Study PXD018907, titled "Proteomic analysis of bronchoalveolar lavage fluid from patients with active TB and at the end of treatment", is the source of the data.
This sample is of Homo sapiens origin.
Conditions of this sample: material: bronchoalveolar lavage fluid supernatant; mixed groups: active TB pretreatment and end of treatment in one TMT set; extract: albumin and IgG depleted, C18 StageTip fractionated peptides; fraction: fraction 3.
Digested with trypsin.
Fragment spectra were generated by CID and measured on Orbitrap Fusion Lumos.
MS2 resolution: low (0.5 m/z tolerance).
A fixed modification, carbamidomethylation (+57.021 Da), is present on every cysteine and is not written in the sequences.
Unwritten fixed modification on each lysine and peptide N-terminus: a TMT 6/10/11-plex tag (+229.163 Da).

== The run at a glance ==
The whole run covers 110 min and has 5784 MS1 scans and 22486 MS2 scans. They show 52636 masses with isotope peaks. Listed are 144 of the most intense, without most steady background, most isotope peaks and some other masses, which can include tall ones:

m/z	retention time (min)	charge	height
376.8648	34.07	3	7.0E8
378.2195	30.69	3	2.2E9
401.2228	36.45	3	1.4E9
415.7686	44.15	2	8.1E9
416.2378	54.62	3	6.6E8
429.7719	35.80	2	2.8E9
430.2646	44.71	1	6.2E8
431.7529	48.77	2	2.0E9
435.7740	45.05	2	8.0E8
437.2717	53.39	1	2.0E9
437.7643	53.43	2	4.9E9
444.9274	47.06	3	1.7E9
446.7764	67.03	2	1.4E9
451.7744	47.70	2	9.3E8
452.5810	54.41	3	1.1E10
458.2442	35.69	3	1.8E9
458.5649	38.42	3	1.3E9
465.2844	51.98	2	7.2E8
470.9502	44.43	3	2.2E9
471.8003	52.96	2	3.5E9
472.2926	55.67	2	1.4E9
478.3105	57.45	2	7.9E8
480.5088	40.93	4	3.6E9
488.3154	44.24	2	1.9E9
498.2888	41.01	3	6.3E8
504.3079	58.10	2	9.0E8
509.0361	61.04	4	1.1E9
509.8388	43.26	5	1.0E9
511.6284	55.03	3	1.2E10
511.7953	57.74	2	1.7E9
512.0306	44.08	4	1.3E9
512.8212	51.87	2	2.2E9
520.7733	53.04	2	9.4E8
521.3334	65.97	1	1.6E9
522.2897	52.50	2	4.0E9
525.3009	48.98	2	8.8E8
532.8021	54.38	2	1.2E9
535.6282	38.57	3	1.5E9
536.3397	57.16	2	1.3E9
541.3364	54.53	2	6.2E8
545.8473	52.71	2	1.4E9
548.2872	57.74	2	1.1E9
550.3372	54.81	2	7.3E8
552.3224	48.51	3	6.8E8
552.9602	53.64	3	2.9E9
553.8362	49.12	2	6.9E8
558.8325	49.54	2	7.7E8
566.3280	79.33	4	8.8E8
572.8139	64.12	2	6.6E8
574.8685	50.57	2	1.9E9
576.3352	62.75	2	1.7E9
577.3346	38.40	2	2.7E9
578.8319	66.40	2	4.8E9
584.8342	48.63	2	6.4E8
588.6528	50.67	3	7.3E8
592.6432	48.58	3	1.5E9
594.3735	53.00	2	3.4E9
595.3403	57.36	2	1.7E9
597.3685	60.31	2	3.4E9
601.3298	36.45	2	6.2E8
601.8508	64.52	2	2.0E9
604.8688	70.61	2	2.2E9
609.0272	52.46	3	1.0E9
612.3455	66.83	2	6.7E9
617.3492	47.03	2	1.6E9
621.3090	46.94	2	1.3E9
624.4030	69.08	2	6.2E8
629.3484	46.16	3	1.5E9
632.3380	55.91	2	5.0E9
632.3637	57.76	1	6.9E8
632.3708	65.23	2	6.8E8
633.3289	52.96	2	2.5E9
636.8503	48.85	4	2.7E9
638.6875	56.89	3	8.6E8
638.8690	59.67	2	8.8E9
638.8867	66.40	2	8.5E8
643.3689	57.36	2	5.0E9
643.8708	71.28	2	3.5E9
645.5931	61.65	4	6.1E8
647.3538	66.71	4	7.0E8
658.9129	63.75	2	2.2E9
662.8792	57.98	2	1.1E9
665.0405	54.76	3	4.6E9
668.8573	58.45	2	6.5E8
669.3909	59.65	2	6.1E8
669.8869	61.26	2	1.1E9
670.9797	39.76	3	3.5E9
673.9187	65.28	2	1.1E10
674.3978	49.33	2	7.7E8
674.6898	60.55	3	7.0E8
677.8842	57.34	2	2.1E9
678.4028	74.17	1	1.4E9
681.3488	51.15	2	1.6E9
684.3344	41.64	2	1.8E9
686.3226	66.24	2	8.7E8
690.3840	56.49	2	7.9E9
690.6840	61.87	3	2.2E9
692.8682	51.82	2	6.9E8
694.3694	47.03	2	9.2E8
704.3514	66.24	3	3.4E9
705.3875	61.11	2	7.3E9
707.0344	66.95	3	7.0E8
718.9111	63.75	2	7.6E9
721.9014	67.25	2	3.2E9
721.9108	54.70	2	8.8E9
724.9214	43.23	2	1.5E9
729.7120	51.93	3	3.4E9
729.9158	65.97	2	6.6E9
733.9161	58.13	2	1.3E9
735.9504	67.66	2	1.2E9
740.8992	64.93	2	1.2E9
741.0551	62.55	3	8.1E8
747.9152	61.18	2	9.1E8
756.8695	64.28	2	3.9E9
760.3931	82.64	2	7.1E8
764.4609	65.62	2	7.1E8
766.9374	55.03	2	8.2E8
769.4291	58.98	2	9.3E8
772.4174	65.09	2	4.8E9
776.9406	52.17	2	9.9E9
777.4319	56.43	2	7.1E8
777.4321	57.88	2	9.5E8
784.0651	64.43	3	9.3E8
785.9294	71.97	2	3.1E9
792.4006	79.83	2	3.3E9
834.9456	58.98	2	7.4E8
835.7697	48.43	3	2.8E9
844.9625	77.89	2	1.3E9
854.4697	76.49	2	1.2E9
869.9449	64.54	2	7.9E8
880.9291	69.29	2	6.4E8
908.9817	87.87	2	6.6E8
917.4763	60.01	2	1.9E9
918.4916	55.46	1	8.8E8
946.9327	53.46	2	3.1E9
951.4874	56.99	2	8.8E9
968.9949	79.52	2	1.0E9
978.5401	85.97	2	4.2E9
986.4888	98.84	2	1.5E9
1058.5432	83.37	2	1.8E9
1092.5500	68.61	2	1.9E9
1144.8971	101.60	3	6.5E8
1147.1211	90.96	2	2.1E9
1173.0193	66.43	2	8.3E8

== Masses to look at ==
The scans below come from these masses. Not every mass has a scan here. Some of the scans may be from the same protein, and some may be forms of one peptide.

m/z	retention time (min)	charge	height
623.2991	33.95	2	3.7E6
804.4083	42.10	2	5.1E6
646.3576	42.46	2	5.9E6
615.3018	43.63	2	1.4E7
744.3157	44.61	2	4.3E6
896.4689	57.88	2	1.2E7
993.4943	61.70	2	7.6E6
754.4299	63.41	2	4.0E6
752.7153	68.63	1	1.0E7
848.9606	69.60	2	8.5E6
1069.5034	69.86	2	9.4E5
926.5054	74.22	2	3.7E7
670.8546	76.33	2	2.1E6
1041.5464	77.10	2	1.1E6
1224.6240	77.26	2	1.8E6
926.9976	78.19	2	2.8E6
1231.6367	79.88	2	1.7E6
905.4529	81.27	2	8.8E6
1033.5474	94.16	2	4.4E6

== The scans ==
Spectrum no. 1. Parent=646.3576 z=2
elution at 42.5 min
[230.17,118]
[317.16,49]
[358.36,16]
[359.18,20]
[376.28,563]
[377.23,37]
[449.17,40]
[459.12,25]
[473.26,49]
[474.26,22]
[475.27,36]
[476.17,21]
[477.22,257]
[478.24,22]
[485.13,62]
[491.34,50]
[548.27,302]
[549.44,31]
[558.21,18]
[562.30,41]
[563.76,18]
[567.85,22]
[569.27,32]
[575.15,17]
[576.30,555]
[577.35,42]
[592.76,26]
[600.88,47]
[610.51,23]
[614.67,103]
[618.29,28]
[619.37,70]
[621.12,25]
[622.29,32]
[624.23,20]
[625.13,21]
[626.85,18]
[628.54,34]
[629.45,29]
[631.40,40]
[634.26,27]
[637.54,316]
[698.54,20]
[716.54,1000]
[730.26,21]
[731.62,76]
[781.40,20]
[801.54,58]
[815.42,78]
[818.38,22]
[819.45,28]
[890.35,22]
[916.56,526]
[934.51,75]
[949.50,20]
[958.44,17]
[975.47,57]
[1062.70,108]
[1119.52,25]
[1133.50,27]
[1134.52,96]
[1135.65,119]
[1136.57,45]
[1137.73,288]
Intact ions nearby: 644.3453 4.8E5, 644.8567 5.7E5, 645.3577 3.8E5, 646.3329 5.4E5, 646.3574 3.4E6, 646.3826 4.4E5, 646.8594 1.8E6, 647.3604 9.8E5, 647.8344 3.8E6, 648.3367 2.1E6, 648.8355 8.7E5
ID: SCVPGADK
Match confidence: confident, 99%
Alternative assignments: nothing close
Fragment annotation: {"317.16": "b1", "376.28": "y1", "377.23": "y1 iso1", "449.17": "a2", "473.26": "y2-H2O", "477.22": "b2", "478.24": "b2 iso1", "491.34": "y2", "548.27": "a3", "562.30": "y3", "576.30": "b3", "577.35": "b3 iso1", "619.37": "y4", "637.54": "prec-H2O++", "716.54": "y5", "730.26": "b5", "801.54": "b6", "815.42": "y6", "916.56": "b7", "975.47": "y7"}

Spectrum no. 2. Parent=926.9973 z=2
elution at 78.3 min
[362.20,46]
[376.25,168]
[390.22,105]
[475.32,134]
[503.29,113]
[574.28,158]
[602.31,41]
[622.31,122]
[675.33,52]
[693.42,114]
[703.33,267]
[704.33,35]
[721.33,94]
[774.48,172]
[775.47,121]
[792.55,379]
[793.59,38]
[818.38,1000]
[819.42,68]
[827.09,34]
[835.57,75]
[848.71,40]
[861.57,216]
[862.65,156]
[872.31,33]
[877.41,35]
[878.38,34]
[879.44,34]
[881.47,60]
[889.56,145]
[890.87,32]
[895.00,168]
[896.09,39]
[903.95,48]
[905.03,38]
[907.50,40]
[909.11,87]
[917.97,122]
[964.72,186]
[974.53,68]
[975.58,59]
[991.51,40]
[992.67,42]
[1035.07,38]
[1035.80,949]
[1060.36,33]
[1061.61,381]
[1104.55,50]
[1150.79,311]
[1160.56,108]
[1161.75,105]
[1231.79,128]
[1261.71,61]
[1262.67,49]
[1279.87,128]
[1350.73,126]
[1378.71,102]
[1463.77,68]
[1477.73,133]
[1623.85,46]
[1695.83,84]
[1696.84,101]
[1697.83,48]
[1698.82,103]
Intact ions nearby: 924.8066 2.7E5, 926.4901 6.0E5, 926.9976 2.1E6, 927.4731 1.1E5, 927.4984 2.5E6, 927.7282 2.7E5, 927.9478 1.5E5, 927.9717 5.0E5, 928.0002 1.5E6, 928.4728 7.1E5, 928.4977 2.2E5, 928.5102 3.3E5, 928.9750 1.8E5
ID: CLAEN[Deamidated]AGDVAFVK
Match confidence: confident, 99%
Alternative assignments: nothing close
Fragment annotation: {"362.20": "a1", "376.25": "y1", "390.22": "b1", "475.32": "y2 or a2", "503.29": "b2", "574.28": "b3", "622.31": "y3", "693.42": "y4", "703.33": "b4", "704.33": "b4 iso1", "774.48": "y5-H2O", "792.55": "y5", "793.59": "y5 iso1", "818.38": "b5", "819.42": "b5 iso1", "872.31": "b6-NH3", "889.56": "y6-H2O or b6", "907.50": "y6", "917.97": "prec-H2O++", "964.72": "y7", "1035.80": "y8", "1061.61": "b8", "1150.79": "y9", "1160.56": "b9", "1261.71": "y10-H2O", "1279.87": "y10", "1350.73": "y11", "1378.71": "b11", "1463.77": "y12", "1477.73": "b12"}

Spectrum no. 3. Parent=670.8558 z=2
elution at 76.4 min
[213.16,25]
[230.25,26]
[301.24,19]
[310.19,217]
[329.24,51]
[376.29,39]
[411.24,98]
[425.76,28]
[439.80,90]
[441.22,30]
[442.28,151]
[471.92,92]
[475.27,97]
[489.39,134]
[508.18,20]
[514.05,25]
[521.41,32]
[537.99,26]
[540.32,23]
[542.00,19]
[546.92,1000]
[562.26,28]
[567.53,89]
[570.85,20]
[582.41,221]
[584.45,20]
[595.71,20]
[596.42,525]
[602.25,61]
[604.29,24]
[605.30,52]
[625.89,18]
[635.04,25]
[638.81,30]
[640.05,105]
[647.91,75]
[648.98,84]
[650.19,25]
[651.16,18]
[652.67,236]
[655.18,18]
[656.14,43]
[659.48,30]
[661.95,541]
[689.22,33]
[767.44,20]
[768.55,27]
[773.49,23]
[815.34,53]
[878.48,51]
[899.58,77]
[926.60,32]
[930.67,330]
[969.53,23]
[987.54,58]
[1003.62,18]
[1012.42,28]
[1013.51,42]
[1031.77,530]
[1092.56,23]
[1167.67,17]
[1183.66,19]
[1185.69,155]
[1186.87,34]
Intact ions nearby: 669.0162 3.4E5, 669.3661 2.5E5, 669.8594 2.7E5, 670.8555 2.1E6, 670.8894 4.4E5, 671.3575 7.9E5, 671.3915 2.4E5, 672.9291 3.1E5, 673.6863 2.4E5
ID: VLPEFDTPGH
Match confidence: confident, 99%
Alternative assignments: nothing close
Fragment annotation: {"213.16": "y2", "301.24": "a1", "310.19": "y3", "329.24": "b1", "411.24": "y4", "442.28": "b2", "521.41": "b3-H2O", "661.95": "prec-H2O++", "815.34": "b5", "899.58": "y8", "930.67": "b6", "1012.42": "y9", "1013.51": "b7-H2O", "1031.77": "b7", "1167.67": "b9-H2O", "1185.69": "b9", "1186.87": "b9 iso1"}

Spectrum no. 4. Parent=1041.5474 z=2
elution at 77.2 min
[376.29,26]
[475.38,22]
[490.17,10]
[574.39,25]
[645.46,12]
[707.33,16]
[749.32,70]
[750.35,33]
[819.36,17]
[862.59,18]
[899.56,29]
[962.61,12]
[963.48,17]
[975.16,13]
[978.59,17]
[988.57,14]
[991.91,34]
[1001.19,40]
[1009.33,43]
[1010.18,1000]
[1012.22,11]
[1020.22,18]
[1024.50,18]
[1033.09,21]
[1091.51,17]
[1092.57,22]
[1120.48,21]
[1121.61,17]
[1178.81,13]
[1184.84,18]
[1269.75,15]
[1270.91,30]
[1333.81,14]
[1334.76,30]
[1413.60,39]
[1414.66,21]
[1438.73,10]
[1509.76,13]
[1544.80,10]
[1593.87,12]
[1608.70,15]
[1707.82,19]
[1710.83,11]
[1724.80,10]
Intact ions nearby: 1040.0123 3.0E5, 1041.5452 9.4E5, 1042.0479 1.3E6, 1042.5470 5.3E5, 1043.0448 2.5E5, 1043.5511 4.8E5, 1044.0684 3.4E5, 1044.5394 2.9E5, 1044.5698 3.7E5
ID: EMSGDLEEGM[Oxidation]LAVVK
Match confidence: fairly confident, 90%
Alternative assignments: nothing close
Fragment annotation: {"376.29": "y1", "475.38": "y2", "574.39": "y3", "645.46": "y4", "749.32": "b5", "750.35": "b5 iso1", "1092.57": "a8", "1120.48": "b8", "1121.61": "b8 iso1"}

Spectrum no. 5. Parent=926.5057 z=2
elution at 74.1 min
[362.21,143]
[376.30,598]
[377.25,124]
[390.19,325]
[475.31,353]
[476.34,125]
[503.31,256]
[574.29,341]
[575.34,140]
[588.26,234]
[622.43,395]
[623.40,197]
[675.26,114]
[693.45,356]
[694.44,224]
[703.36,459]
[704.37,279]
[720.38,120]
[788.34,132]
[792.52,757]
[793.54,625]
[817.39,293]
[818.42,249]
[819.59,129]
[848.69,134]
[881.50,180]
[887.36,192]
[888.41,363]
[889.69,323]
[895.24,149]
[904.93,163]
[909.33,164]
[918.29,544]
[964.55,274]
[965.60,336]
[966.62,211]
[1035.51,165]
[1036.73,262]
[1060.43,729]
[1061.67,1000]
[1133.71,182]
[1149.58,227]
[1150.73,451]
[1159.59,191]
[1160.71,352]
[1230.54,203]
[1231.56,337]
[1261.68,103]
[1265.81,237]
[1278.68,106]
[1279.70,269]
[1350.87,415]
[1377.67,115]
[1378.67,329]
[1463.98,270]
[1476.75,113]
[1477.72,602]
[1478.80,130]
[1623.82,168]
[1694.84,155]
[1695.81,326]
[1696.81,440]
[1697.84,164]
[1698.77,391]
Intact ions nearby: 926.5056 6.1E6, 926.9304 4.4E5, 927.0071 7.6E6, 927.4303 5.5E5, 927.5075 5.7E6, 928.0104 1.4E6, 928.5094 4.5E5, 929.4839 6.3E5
Compared with scan 2, the neutral mass is about 0.98 Da lighter. Shared peaks include that scan's b3, b4, y1, y3, y4, y5, y7 and y8.
ID: CLAENAGDVAFVK
Match confidence: confident, 99%
Alternative assignments: nothing close
Fragment annotation: {"362.21": "a1", "376.30": "y1", "377.25": "y1 iso1", "390.19": "b1", "475.31": "y2 or a2", "503.31": "b2", "574.29": "b3", "622.43": "y3", "623.40": "y3 iso1", "693.45": "y4", "703.36": "b4", "792.52": "y5", "817.39": "b5", "888.41": "b6", "964.55": "y7", "1035.51": "y8", "1060.43": "b8", "1149.58": "y9", "1159.59": "b9", "1230.54": "b10", "1261.68": "y10-NH3", "1278.68": "y10", "1377.67": "b11", "1476.75": "b12"}

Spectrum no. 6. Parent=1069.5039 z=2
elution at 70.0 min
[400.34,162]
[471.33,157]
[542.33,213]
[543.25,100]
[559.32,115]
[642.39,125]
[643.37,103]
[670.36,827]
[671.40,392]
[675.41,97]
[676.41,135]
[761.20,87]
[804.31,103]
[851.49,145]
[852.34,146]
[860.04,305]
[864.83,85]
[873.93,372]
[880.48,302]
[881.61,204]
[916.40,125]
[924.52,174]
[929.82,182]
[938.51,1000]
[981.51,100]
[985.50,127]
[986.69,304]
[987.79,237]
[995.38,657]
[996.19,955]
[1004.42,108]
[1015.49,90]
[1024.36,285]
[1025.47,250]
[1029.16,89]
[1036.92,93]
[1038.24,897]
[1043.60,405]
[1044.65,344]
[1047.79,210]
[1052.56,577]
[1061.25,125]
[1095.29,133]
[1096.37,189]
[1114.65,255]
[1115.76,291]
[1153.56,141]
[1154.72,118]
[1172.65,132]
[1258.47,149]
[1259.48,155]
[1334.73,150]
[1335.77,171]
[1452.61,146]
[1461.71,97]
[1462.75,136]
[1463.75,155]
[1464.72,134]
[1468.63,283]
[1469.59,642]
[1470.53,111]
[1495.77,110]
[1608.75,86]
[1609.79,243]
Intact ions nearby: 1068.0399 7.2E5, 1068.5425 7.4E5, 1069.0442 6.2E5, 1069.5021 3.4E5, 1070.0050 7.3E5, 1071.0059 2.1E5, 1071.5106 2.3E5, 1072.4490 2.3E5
ID: GIAAQPLYAGYCNHENM
Match confidence: confident, 99%
Alternative assignments: nothing close
Fragment annotation: {"400.34": "b2", "471.33": "b3", "542.33": "b4", "543.25": "b4 iso1", "642.39": "a5", "670.36": "b5", "671.40": "b5 iso1", "804.31": "y6", "873.93": "b14++", "880.48": "b7", "881.61": "b7 iso1", "1024.36": "y8", "1043.60": "b8", "1095.29": "y9", "1114.65": "b9", "1153.56": "b10-H2O", "1154.72": "b10-H2O iso1", "1258.47": "y10", "1334.73": "b11", "1468.63": "y12", "1608.75": "b13"}

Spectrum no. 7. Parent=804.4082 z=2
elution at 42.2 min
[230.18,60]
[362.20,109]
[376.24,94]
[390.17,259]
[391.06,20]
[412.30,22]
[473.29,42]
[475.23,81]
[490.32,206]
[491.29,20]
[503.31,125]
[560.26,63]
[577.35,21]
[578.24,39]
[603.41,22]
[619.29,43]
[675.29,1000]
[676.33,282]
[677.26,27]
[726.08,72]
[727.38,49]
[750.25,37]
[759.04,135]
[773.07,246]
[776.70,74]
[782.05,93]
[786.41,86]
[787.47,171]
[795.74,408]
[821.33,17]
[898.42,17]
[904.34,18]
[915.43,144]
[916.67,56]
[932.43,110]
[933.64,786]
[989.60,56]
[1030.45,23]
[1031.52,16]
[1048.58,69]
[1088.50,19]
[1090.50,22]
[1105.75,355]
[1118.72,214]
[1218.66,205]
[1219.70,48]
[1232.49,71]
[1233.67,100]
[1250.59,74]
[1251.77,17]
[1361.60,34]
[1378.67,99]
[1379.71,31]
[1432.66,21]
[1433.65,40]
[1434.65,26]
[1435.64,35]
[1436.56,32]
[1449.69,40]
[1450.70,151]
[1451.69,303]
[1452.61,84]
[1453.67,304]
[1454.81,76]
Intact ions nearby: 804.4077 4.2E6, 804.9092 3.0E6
ID: CIGDEQGENK
Match confidence: confident, 99%
Alternative assignments: nothing close
Fragment annotation: {"362.20": "a1", "376.24": "y1", "390.17": "b1", "391.06": "b1 iso1", "473.29": "y2-NH3", "475.23": "a2", "490.32": "y2", "491.29": "y2 iso1", "503.31": "b2", "560.26": "b3", "619.29": "y3", "675.29": "b4", "786.41": "b5-H2O or y5-H2O", "787.47": "y5-NH3", "795.74": "prec-H2O++", "915.43": "b6-NH3 or y6-H2O", "932.43": "b6", "933.64": "y6", "989.60": "b7", "1030.45": "y7-H2O", "1048.58": "y7", "1088.50": "y8-NH3", "1090.50": "a8", "1105.75": "y8", "1218.66": "y9", "1219.70": "y9 iso1", "1232.49": "b9"}

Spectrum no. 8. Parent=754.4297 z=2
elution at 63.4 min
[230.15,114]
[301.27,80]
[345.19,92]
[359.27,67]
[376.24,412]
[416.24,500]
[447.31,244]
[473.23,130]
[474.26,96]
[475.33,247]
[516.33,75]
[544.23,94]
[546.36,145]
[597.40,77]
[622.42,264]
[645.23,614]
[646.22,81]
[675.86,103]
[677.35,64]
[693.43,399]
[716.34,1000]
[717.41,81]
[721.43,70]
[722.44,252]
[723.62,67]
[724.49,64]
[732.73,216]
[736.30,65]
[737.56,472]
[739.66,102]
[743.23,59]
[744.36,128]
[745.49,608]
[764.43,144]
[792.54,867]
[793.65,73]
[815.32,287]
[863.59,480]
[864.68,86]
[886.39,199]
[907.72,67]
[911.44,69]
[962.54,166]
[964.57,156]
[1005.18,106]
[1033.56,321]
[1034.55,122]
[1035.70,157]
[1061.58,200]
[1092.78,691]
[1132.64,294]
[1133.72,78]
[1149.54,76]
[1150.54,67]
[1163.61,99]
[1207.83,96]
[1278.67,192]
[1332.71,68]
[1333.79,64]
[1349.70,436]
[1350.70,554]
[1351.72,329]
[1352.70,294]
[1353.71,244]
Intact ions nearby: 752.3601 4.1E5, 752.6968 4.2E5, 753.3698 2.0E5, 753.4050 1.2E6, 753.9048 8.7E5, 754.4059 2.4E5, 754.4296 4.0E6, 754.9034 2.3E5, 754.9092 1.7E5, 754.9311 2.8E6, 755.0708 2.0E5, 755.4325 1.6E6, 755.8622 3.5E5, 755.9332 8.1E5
Relative to scan 5, this peptide measures about 344.15 Da lighter. The peaks in common include that scan's y1, y3, y4, y5, y7, y8 and y9. Moved by the same mass: that scan's b5 to 473.23 (b2 here), b6 to 544.23 (b3 here), b8 to 716.34 (b5 here), b9 to 815.32 (b6 here), b10 to 886.39 (b7 here).
ID: ENAGDVAFVK
Match confidence: confident, 99%
Alternative assignments: nothing close
Fragment annotation: {"376.24": "y1", "473.23": "b2", "475.33": "y2", "516.33": "a3", "544.23": "b3", "622.42": "y3", "693.43": "y4", "716.34": "b5", "717.41": "b5 iso1", "745.49": "prec-H2O++", "792.54": "y5", "793.65": "y5 iso1", "815.32": "b6", "886.39": "b7", "907.72": "y6", "964.57": "y7", "1033.56": "b8", "1034.55": "b8 iso1", "1035.70": "y8", "1132.64": "b9 or y9-NH3", "1149.54": "y9", "1150.54": "y9 iso1"}

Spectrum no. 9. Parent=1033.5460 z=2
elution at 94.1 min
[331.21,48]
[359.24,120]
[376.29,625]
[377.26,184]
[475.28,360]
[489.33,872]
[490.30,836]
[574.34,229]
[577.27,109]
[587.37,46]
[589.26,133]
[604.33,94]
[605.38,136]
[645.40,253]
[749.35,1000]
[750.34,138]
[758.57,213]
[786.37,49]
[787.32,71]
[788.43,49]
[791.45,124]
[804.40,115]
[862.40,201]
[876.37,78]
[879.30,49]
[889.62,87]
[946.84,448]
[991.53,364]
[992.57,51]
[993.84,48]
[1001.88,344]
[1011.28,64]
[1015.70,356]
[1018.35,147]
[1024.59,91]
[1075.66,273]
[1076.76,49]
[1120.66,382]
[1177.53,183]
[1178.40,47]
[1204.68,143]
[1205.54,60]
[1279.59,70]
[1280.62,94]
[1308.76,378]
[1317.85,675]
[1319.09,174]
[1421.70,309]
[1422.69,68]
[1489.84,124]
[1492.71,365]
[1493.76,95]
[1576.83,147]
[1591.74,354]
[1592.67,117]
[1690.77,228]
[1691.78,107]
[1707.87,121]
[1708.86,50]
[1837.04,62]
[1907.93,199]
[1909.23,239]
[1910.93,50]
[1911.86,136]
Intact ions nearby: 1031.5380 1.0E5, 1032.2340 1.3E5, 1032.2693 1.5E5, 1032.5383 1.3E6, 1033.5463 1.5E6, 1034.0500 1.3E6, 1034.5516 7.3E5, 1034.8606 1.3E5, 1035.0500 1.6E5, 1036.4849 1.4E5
Compared with scan 4, the neutral mass is about 16.00 Da lighter. Recurring here: that scan's b5, b8, y1, y2, y3 and y4.
ID: EMSGDLEEGMLAVVK
Match confidence: confident, 99%
Alternative assignments: nothing close
Fragment annotation: {"331.21": "a1", "359.24": "b1", "376.29": "y1", "377.26": "y1 iso1", "475.28": "y2", "574.34": "y3", "577.27": "b3", "645.40": "y4", "749.35": "b5", "750.34": "b5 iso1", "758.57": "y5", "862.40": "b6", "889.62": "y6", "946.84": "y7", "991.53": "b7", "992.57": "b7 iso1", "1024.59": "prec-H2O++", "1075.66": "y8", "1076.76": "y8 iso1", "1120.66": "b8", "1177.53": "b9", "1178.40": "b9 iso1", "1204.68": "y9", "1205.54": "y9 iso1", "1280.62": "a10", "1308.76": "b10", "1317.85": "y10", "1421.70": "b11", "1422.69": "b11 iso1", "1489.84": "y12", "1492.71": "b12", "1493.76": "b12 iso1", "1576.83": "y13", "1591.74": "b13", "1592.67": "b13 iso1", "1690.77": "b14", "1691.78": "b14 iso1", "1707.87": "y14", "1708.86": "y14 iso1"}

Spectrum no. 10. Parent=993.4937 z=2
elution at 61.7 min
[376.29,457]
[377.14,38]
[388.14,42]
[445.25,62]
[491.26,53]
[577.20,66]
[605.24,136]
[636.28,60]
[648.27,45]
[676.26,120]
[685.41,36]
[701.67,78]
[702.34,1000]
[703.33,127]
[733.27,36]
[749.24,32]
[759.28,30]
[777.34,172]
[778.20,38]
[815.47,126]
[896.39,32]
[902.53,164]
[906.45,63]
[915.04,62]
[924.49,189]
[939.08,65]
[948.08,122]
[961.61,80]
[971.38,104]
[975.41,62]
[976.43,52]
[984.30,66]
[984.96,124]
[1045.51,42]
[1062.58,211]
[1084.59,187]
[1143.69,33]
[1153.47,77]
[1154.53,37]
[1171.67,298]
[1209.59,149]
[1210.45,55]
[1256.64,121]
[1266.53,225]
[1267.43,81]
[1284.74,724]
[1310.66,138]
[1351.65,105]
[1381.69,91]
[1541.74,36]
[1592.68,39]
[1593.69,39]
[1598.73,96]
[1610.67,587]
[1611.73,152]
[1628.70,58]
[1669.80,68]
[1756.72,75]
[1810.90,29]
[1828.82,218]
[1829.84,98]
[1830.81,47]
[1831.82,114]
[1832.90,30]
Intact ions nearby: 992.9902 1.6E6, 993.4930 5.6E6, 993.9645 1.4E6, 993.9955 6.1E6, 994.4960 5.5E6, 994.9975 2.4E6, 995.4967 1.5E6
ID: SAGCATFCSLPNDK
Match confidence: confident, 99%
Alternative assignments: nothing close
Fragment annotation: {"376.29": "y1", "377.14": "y1 iso1", "388.14": "b2", "445.25": "b3", "491.26": "y2", "577.20": "a4", "605.24": "b4 or y3", "648.27": "a5", "676.26": "b5", "685.41": "y4-NH3", "702.34": "y4", "703.33": "y4 iso1", "749.24": "a6", "759.28": "b6-H2O", "777.34": "b6", "778.20": "b6 iso1", "815.47": "y5", "896.39": "a7", "902.53": "y6", "906.45": "b7-H2O", "924.49": "b7", "1045.51": "y7-NH3", "1062.58": "y7", "1084.59": "b8", "1153.47": "b9-H2O", "1154.53": "b9-H2O iso1", "1171.67": "b9", "1209.59": "y8", "1210.45": "y8 iso1", "1256.64": "a10", "1266.53": "b10-H2O", "1267.43": "b10-H2O iso1", "1284.74": "b10", "1310.66": "y9", "1381.69": "y10", "1541.74": "y11", "1592.68": "b13-H2O", "1598.73": "y12", "1610.67": "b13", "1611.73": "b13 iso1", "1669.80": "y13"}

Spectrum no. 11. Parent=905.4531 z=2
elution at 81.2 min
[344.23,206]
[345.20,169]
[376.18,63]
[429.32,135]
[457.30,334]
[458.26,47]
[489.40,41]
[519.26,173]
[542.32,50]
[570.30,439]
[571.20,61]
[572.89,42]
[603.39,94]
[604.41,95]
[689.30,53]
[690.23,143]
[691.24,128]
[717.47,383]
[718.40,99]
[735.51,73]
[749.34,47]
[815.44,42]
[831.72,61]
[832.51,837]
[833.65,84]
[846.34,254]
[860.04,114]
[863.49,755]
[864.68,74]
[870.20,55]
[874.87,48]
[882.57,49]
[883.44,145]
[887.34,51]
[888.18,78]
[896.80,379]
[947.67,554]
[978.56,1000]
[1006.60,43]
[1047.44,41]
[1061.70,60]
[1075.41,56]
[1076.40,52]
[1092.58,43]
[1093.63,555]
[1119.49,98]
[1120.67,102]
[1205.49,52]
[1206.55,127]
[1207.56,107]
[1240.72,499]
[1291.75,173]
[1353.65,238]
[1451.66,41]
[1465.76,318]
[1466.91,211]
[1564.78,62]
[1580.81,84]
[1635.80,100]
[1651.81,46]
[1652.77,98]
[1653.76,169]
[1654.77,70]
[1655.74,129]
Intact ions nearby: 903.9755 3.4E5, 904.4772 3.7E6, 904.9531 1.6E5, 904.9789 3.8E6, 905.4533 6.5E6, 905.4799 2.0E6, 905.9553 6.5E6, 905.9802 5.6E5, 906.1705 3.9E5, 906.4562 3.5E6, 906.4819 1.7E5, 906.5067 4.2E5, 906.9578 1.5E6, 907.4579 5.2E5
ID: NLLFN[Deamidated]DNTECLAR
Match confidence: confident, 99%
Alternative assignments: nothing close
Fragment annotation: {"344.23": "b1", "429.32": "a2", "457.30": "b2", "458.26": "b2 iso1", "519.26": "y4", "542.32": "a3", "570.30": "b3", "571.20": "b3 iso1", "717.47": "b4", "718.40": "b4 iso1", "749.34": "y6", "815.44": "b5-NH3", "832.51": "b5", "833.65": "b5 iso1", "846.34": "y7-NH3", "863.49": "y7", "864.68": "y7 iso1", "896.80": "prec-H2O++", "947.67": "b6", "978.56": "y8", "1061.70": "b7", "1075.41": "y9-H2O", "1093.63": "y9", "1240.72": "y10", "1291.75": "b9", "1353.65": "y11", "1451.66": "b10", "1564.78": "b11", "1635.80": "b12"}

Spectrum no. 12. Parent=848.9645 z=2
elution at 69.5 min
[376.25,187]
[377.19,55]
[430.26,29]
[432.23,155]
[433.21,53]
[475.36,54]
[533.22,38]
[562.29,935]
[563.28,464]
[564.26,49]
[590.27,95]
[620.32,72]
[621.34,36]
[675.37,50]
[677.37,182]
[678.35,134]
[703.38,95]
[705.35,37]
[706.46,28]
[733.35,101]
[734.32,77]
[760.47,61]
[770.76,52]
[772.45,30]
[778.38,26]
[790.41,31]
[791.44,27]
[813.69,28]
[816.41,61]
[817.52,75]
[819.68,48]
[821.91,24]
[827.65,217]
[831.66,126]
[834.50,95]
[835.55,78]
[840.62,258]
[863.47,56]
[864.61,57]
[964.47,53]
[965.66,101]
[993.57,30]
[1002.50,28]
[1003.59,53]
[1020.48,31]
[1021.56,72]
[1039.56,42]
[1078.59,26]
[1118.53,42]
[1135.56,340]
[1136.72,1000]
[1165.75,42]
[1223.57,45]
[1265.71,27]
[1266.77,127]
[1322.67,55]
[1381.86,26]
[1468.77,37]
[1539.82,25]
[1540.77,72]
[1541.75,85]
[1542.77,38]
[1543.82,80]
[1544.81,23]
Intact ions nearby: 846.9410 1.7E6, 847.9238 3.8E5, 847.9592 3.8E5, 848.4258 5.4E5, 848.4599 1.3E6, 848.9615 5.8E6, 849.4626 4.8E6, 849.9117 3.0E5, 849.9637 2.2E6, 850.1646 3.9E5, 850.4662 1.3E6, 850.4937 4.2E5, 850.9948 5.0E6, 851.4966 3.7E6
ID: SDTSLTWN[Deamidated]SVK
Match confidence: confident, 99%
Alternative assignments: nothing close
Fragment annotation: {"376.25": "y1", "377.19": "y1 iso1", "432.23": "b2", "433.21": "b2 iso1", "475.36": "y2", "533.22": "b3", "562.29": "y3", "563.28": "y3 iso1", "620.32": "b4", "621.34": "b4 iso1", "677.37": "y4", "705.35": "a5", "733.35": "b5", "816.41": "b6-H2O", "834.50": "b6", "863.47": "y5", "964.47": "y6", "1002.50": "b7-H2O", "1020.48": "b7", "1118.53": "b8-NH3", "1135.56": "b8", "1265.71": "y9"}

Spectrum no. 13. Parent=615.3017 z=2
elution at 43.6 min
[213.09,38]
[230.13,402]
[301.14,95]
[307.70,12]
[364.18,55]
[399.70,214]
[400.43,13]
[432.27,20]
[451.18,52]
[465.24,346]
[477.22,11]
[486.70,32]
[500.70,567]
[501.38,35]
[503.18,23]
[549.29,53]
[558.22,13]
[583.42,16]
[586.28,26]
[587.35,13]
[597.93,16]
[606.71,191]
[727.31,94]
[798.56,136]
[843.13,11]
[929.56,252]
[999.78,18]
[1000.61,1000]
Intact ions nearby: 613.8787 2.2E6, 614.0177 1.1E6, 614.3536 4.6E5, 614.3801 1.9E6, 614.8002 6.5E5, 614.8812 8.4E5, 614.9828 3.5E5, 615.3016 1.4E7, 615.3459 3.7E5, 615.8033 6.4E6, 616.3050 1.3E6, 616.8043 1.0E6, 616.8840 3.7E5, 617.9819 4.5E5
ID: SCHLAMAPN
Match confidence: confident, 99%
Alternative assignments: nothing close
Fragment annotation: {"213.09": "y2-NH3", "230.13": "y2", "301.14": "y3", "364.18": "b4++", "399.70": "b5++", "432.27": "y4", "465.24": "b6++", "500.70": "b7++", "503.18": "y5", "549.29": "b8++", "586.28": "a3", "727.31": "b4", "798.56": "b5", "929.56": "b6", "1000.61": "b7"}

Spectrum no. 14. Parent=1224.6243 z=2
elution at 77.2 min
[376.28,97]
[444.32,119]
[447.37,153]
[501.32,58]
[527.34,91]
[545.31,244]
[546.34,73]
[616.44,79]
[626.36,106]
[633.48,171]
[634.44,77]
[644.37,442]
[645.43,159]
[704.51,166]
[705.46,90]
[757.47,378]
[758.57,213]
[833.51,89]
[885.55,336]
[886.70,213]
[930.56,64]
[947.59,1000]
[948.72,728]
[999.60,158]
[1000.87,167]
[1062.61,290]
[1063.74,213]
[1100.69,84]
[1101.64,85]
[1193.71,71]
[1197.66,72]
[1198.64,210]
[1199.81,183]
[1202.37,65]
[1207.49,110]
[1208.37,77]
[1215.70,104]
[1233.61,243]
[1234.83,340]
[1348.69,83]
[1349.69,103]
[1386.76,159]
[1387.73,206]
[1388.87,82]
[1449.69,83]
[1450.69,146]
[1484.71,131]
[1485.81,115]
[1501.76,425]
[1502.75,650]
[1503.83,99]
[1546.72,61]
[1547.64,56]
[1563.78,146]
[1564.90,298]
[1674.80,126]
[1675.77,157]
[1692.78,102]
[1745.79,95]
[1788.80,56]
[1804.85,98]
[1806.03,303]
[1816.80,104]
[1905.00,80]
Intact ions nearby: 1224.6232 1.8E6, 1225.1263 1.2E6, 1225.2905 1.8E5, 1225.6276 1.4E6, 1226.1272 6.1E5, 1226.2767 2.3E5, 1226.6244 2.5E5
ID: DVTVLQNTDGNN[Deamidated]NEAWAK
Match confidence: confident, 98%
Alternative assignments: nothing close
Fragment annotation: {"376.28": "y1", "444.32": "b2", "447.37": "y2", "527.34": "b3-H2O", "545.31": "b3", "546.34": "b3 iso1", "626.36": "b4-H2O", "633.48": "y3", "634.44": "y3 iso1", "644.37": "b4", "645.43": "b4 iso1", "704.51": "y4", "705.46": "y4 iso1", "757.47": "b5", "758.57": "b5 iso1", "833.51": "y5", "885.55": "b6", "886.70": "b6 iso1", "930.56": "y6-NH3", "947.59": "y6", "948.72": "y6 iso1", "999.60": "b7", "1062.61": "y7", "1063.74": "y7 iso1", "1100.69": "b8", "1197.66": "b9-H2O", "1198.64": "b9-NH3", "1199.81": "b9-NH3 iso1", "1233.61": "y9", "1348.69": "y10", "1386.76": "b11", "1449.69": "y11", "1484.71": "b12-NH3", "1485.81": "b12-NH3 iso1", "1501.76": "b12", "1546.72": "y12-NH3", "1547.64": "y12-NH3 iso1", "1563.78": "y12", "1674.80": "y13-NH3", "1675.77": "y13-NH3 iso1", "1804.85": "y14"}

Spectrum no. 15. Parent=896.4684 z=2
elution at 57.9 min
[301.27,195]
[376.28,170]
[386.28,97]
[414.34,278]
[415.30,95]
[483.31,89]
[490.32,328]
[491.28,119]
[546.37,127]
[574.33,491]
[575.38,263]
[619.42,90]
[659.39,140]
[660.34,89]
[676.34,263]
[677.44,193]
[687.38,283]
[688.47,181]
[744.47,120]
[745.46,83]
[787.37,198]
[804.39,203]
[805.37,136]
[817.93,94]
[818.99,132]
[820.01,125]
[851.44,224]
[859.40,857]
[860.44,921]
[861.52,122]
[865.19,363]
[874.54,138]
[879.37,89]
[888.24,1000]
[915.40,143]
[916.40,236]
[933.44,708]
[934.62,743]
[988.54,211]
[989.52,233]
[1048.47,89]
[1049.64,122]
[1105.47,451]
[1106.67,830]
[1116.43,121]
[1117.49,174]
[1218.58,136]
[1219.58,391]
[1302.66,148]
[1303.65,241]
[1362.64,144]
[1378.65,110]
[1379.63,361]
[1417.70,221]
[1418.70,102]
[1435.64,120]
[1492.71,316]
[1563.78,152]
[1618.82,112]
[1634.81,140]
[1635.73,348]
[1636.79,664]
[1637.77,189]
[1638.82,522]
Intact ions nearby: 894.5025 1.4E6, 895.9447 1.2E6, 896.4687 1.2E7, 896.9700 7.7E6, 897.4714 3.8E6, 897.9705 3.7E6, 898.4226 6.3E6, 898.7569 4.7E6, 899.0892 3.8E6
Relative to scan 7, this peptide measures about 184.12 Da heavier. The peaks in common include that scan's y1, y2, y3, y6, y7, y8 and y9. Moved by the same mass: scan 7's b1 to 574.33 (b3 here), b2 to 687.38 (b4 here), b3 to 744.47 (b5 here), b4 to 859.40 (b6 here), b6 to 1116.43 (b8 here).
ID: ALCIGDEQGENK
Match confidence: confident, 99%
Alternative assignments: nothing close
Fragment annotation: {"301.27": "b1", "376.28": "y1", "386.28": "a2", "414.34": "b2", "415.30": "b2 iso1", "490.32": "y2", "491.28": "y2 iso1", "546.37": "a3", "574.33": "b3", "619.42": "y3", "659.39": "a4", "676.34": "y4", "687.38": "b4", "744.47": "b5", "787.37": "y5-NH3", "804.39": "y5", "805.37": "y5 iso1", "859.40": "b6", "888.24": "prec-NH3++", "915.40": "y6-H2O", "916.40": "y6-NH3", "933.44": "y6", "988.54": "b7", "1048.47": "y7", "1105.47": "y8", "1116.43": "b8", "1218.58": "y9", "1302.66": "b10", "1378.65": "y10"}

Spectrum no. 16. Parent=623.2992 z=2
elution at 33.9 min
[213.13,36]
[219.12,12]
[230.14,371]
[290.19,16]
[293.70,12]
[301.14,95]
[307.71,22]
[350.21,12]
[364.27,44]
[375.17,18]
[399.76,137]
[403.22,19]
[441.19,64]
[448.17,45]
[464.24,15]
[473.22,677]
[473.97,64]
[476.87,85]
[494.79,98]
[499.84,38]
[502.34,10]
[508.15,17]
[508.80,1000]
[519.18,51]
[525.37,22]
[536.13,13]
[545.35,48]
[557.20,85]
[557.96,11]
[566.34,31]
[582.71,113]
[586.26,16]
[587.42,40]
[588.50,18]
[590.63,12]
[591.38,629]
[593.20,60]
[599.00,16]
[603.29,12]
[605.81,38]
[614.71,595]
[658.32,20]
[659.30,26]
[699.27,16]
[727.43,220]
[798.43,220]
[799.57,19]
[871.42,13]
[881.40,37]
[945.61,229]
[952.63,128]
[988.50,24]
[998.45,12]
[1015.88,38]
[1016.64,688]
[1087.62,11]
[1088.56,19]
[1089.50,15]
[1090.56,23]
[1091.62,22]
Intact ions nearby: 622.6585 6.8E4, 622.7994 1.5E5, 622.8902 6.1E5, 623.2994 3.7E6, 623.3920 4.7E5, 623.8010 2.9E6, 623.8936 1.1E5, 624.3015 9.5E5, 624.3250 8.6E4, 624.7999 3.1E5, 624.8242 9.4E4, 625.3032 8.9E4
Compared with scan 13, the neutral mass is about 16.00 Da heavier. Recurring here: scan 13's b4, b4++, b5, b5++, y2 and y3. Moved by the same mass, divided by the ion's charge: that scan's b6 to 945.61, b6++ to 473.22, b7 to 1016.64, b7++ to 508.80, b8++ to 557.20.
ID: SCHLAM[Oxidation]APN
Match confidence: confident, 99%
Alternative assignments: nothing close
Fragment annotation: {"213.13": "y2-NH3", "230.14": "y2", "301.14": "y3", "364.27": "b4++", "399.76": "b5++", "448.17": "y4", "473.22": "b6++", "508.80": "b7++", "519.18": "y5", "557.20": "b8++", "614.71": "prec-H2O++", "727.43": "b4", "798.43": "b5", "799.57": "b5 iso1", "945.61": "b6", "988.50": "a7", "1016.64": "b7"}

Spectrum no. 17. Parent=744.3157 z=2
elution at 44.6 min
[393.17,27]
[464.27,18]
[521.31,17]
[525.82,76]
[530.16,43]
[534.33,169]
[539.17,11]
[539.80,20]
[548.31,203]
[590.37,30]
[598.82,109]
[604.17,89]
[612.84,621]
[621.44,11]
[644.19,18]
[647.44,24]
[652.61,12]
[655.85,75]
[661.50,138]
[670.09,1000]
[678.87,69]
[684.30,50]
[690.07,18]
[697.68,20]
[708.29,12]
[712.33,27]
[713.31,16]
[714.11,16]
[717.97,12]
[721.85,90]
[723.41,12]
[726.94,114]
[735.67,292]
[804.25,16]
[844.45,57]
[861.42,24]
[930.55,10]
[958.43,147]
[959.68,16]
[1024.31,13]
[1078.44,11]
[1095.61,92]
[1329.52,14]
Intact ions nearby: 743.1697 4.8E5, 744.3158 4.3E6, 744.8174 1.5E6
ID: YAGYCNHENM
Match confidence: confident, 99%
Alternative assignments: nothing close
Fragment annotation: {"530.16": "y4", "548.31": "y9++ or b7++", "612.84": "b8++", "670.09": "b9++", "684.30": "b4", "735.67": "prec-H2O++", "844.45": "b5", "958.43": "b6", "1095.61": "b7 or y9"}

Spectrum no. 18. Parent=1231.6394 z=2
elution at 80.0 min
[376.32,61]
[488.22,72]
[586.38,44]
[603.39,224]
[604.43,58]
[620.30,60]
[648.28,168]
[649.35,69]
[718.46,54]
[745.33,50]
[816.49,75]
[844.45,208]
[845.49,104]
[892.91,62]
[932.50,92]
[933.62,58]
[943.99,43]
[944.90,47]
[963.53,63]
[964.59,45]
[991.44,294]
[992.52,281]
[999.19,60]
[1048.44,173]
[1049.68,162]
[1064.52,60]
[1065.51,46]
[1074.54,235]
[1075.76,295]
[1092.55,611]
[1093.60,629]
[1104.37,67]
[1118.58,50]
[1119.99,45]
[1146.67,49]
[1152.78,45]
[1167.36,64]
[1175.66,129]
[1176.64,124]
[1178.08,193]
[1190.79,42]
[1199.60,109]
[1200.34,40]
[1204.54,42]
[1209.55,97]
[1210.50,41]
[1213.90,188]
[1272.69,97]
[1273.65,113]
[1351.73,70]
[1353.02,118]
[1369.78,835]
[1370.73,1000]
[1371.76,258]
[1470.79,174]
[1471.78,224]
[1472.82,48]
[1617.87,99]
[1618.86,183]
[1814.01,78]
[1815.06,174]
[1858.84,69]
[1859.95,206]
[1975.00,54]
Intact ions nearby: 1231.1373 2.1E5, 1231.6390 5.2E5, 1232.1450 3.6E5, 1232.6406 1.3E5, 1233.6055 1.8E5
ID: EECPVFTPPGGETLDQVK as its M+1 isotope
Match confidence: confident, 99%
Alternative assignments: nothing close
Fragment annotation: {"376.32": "y1", "488.22": "b2", "586.38": "y3-NH3", "603.39": "y3", "604.43": "y3 iso1", "620.30": "a3", "648.28": "b3", "649.35": "b3 iso1", "718.46": "y4", "745.33": "b4", "816.49": "a5", "844.45": "b5", "845.49": "b5 iso1", "932.50": "y6", "933.62": "y6 iso1", "963.53": "a6", "991.44": "b6", "1064.52": "a7", "1074.54": "b7-H2O", "1092.55": "b7", "1118.58": "y8", "1175.66": "y9", "1272.69": "y10", "1351.73": "y11-H2O", "1369.78": "y11", "1470.79": "y12", "1617.87": "y13", "1814.01": "y15", "1858.84": "b15"}

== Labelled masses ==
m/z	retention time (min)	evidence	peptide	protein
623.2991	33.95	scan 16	SCHLAM[Oxidation]APN	LTF
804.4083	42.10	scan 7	CIGDEQGENK	LTF
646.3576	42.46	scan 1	SCVPGADK	LTF
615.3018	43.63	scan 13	SCHLAMAPN	LTF
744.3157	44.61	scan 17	YAGYCNHENM	HEXB
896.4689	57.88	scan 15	ALCIGDEQGENK	LTF
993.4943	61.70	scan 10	SAGCATFCSLPNDK	WFDC2
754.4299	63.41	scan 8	ENAGDVAFVK	LTF
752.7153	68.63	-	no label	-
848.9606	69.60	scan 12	SDTSLTWN[Deamidated]SVK	LTF
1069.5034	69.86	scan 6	GIAAQPLYAGYCNHENM	HEXB
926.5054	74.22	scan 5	CLAENAGDVAFVK	LTF
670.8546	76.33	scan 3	VLPEFDTPGH	HEXB
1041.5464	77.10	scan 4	EMSGDLEEGM[Oxidation]LAVVK	ANXA11
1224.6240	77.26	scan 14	DVTVLQNTDGNN[Deamidated]NEAWAK	LTF
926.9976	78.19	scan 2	CLAEN[Deamidated]AGDVAFVK	LTF
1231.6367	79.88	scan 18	EECPVFTPPGGETLDQVK as its M+1 isotope	TIGAR
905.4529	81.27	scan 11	NLLFN[Deamidated]DNTECLAR	LTF
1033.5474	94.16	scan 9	EMSGDLEEGMLAVVK	ANXA11

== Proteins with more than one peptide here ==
- Scans 1, 2, 5, 7, 8, 11, 12, 13, 14, 15 and 16: 9 peptides of Lactotransferrin (LTF, P02788). These scans cover residues 175-182, 463-473, 524-535, 553-583, 607-615 and 659-671 of its 710 residues.
- Scans 3, 6 and 17: 3 peptides of Beta-hexosaminidase subunit beta (HEXB, P07686). These scans cover residues 285-294 and 540-556 of its 556 residues.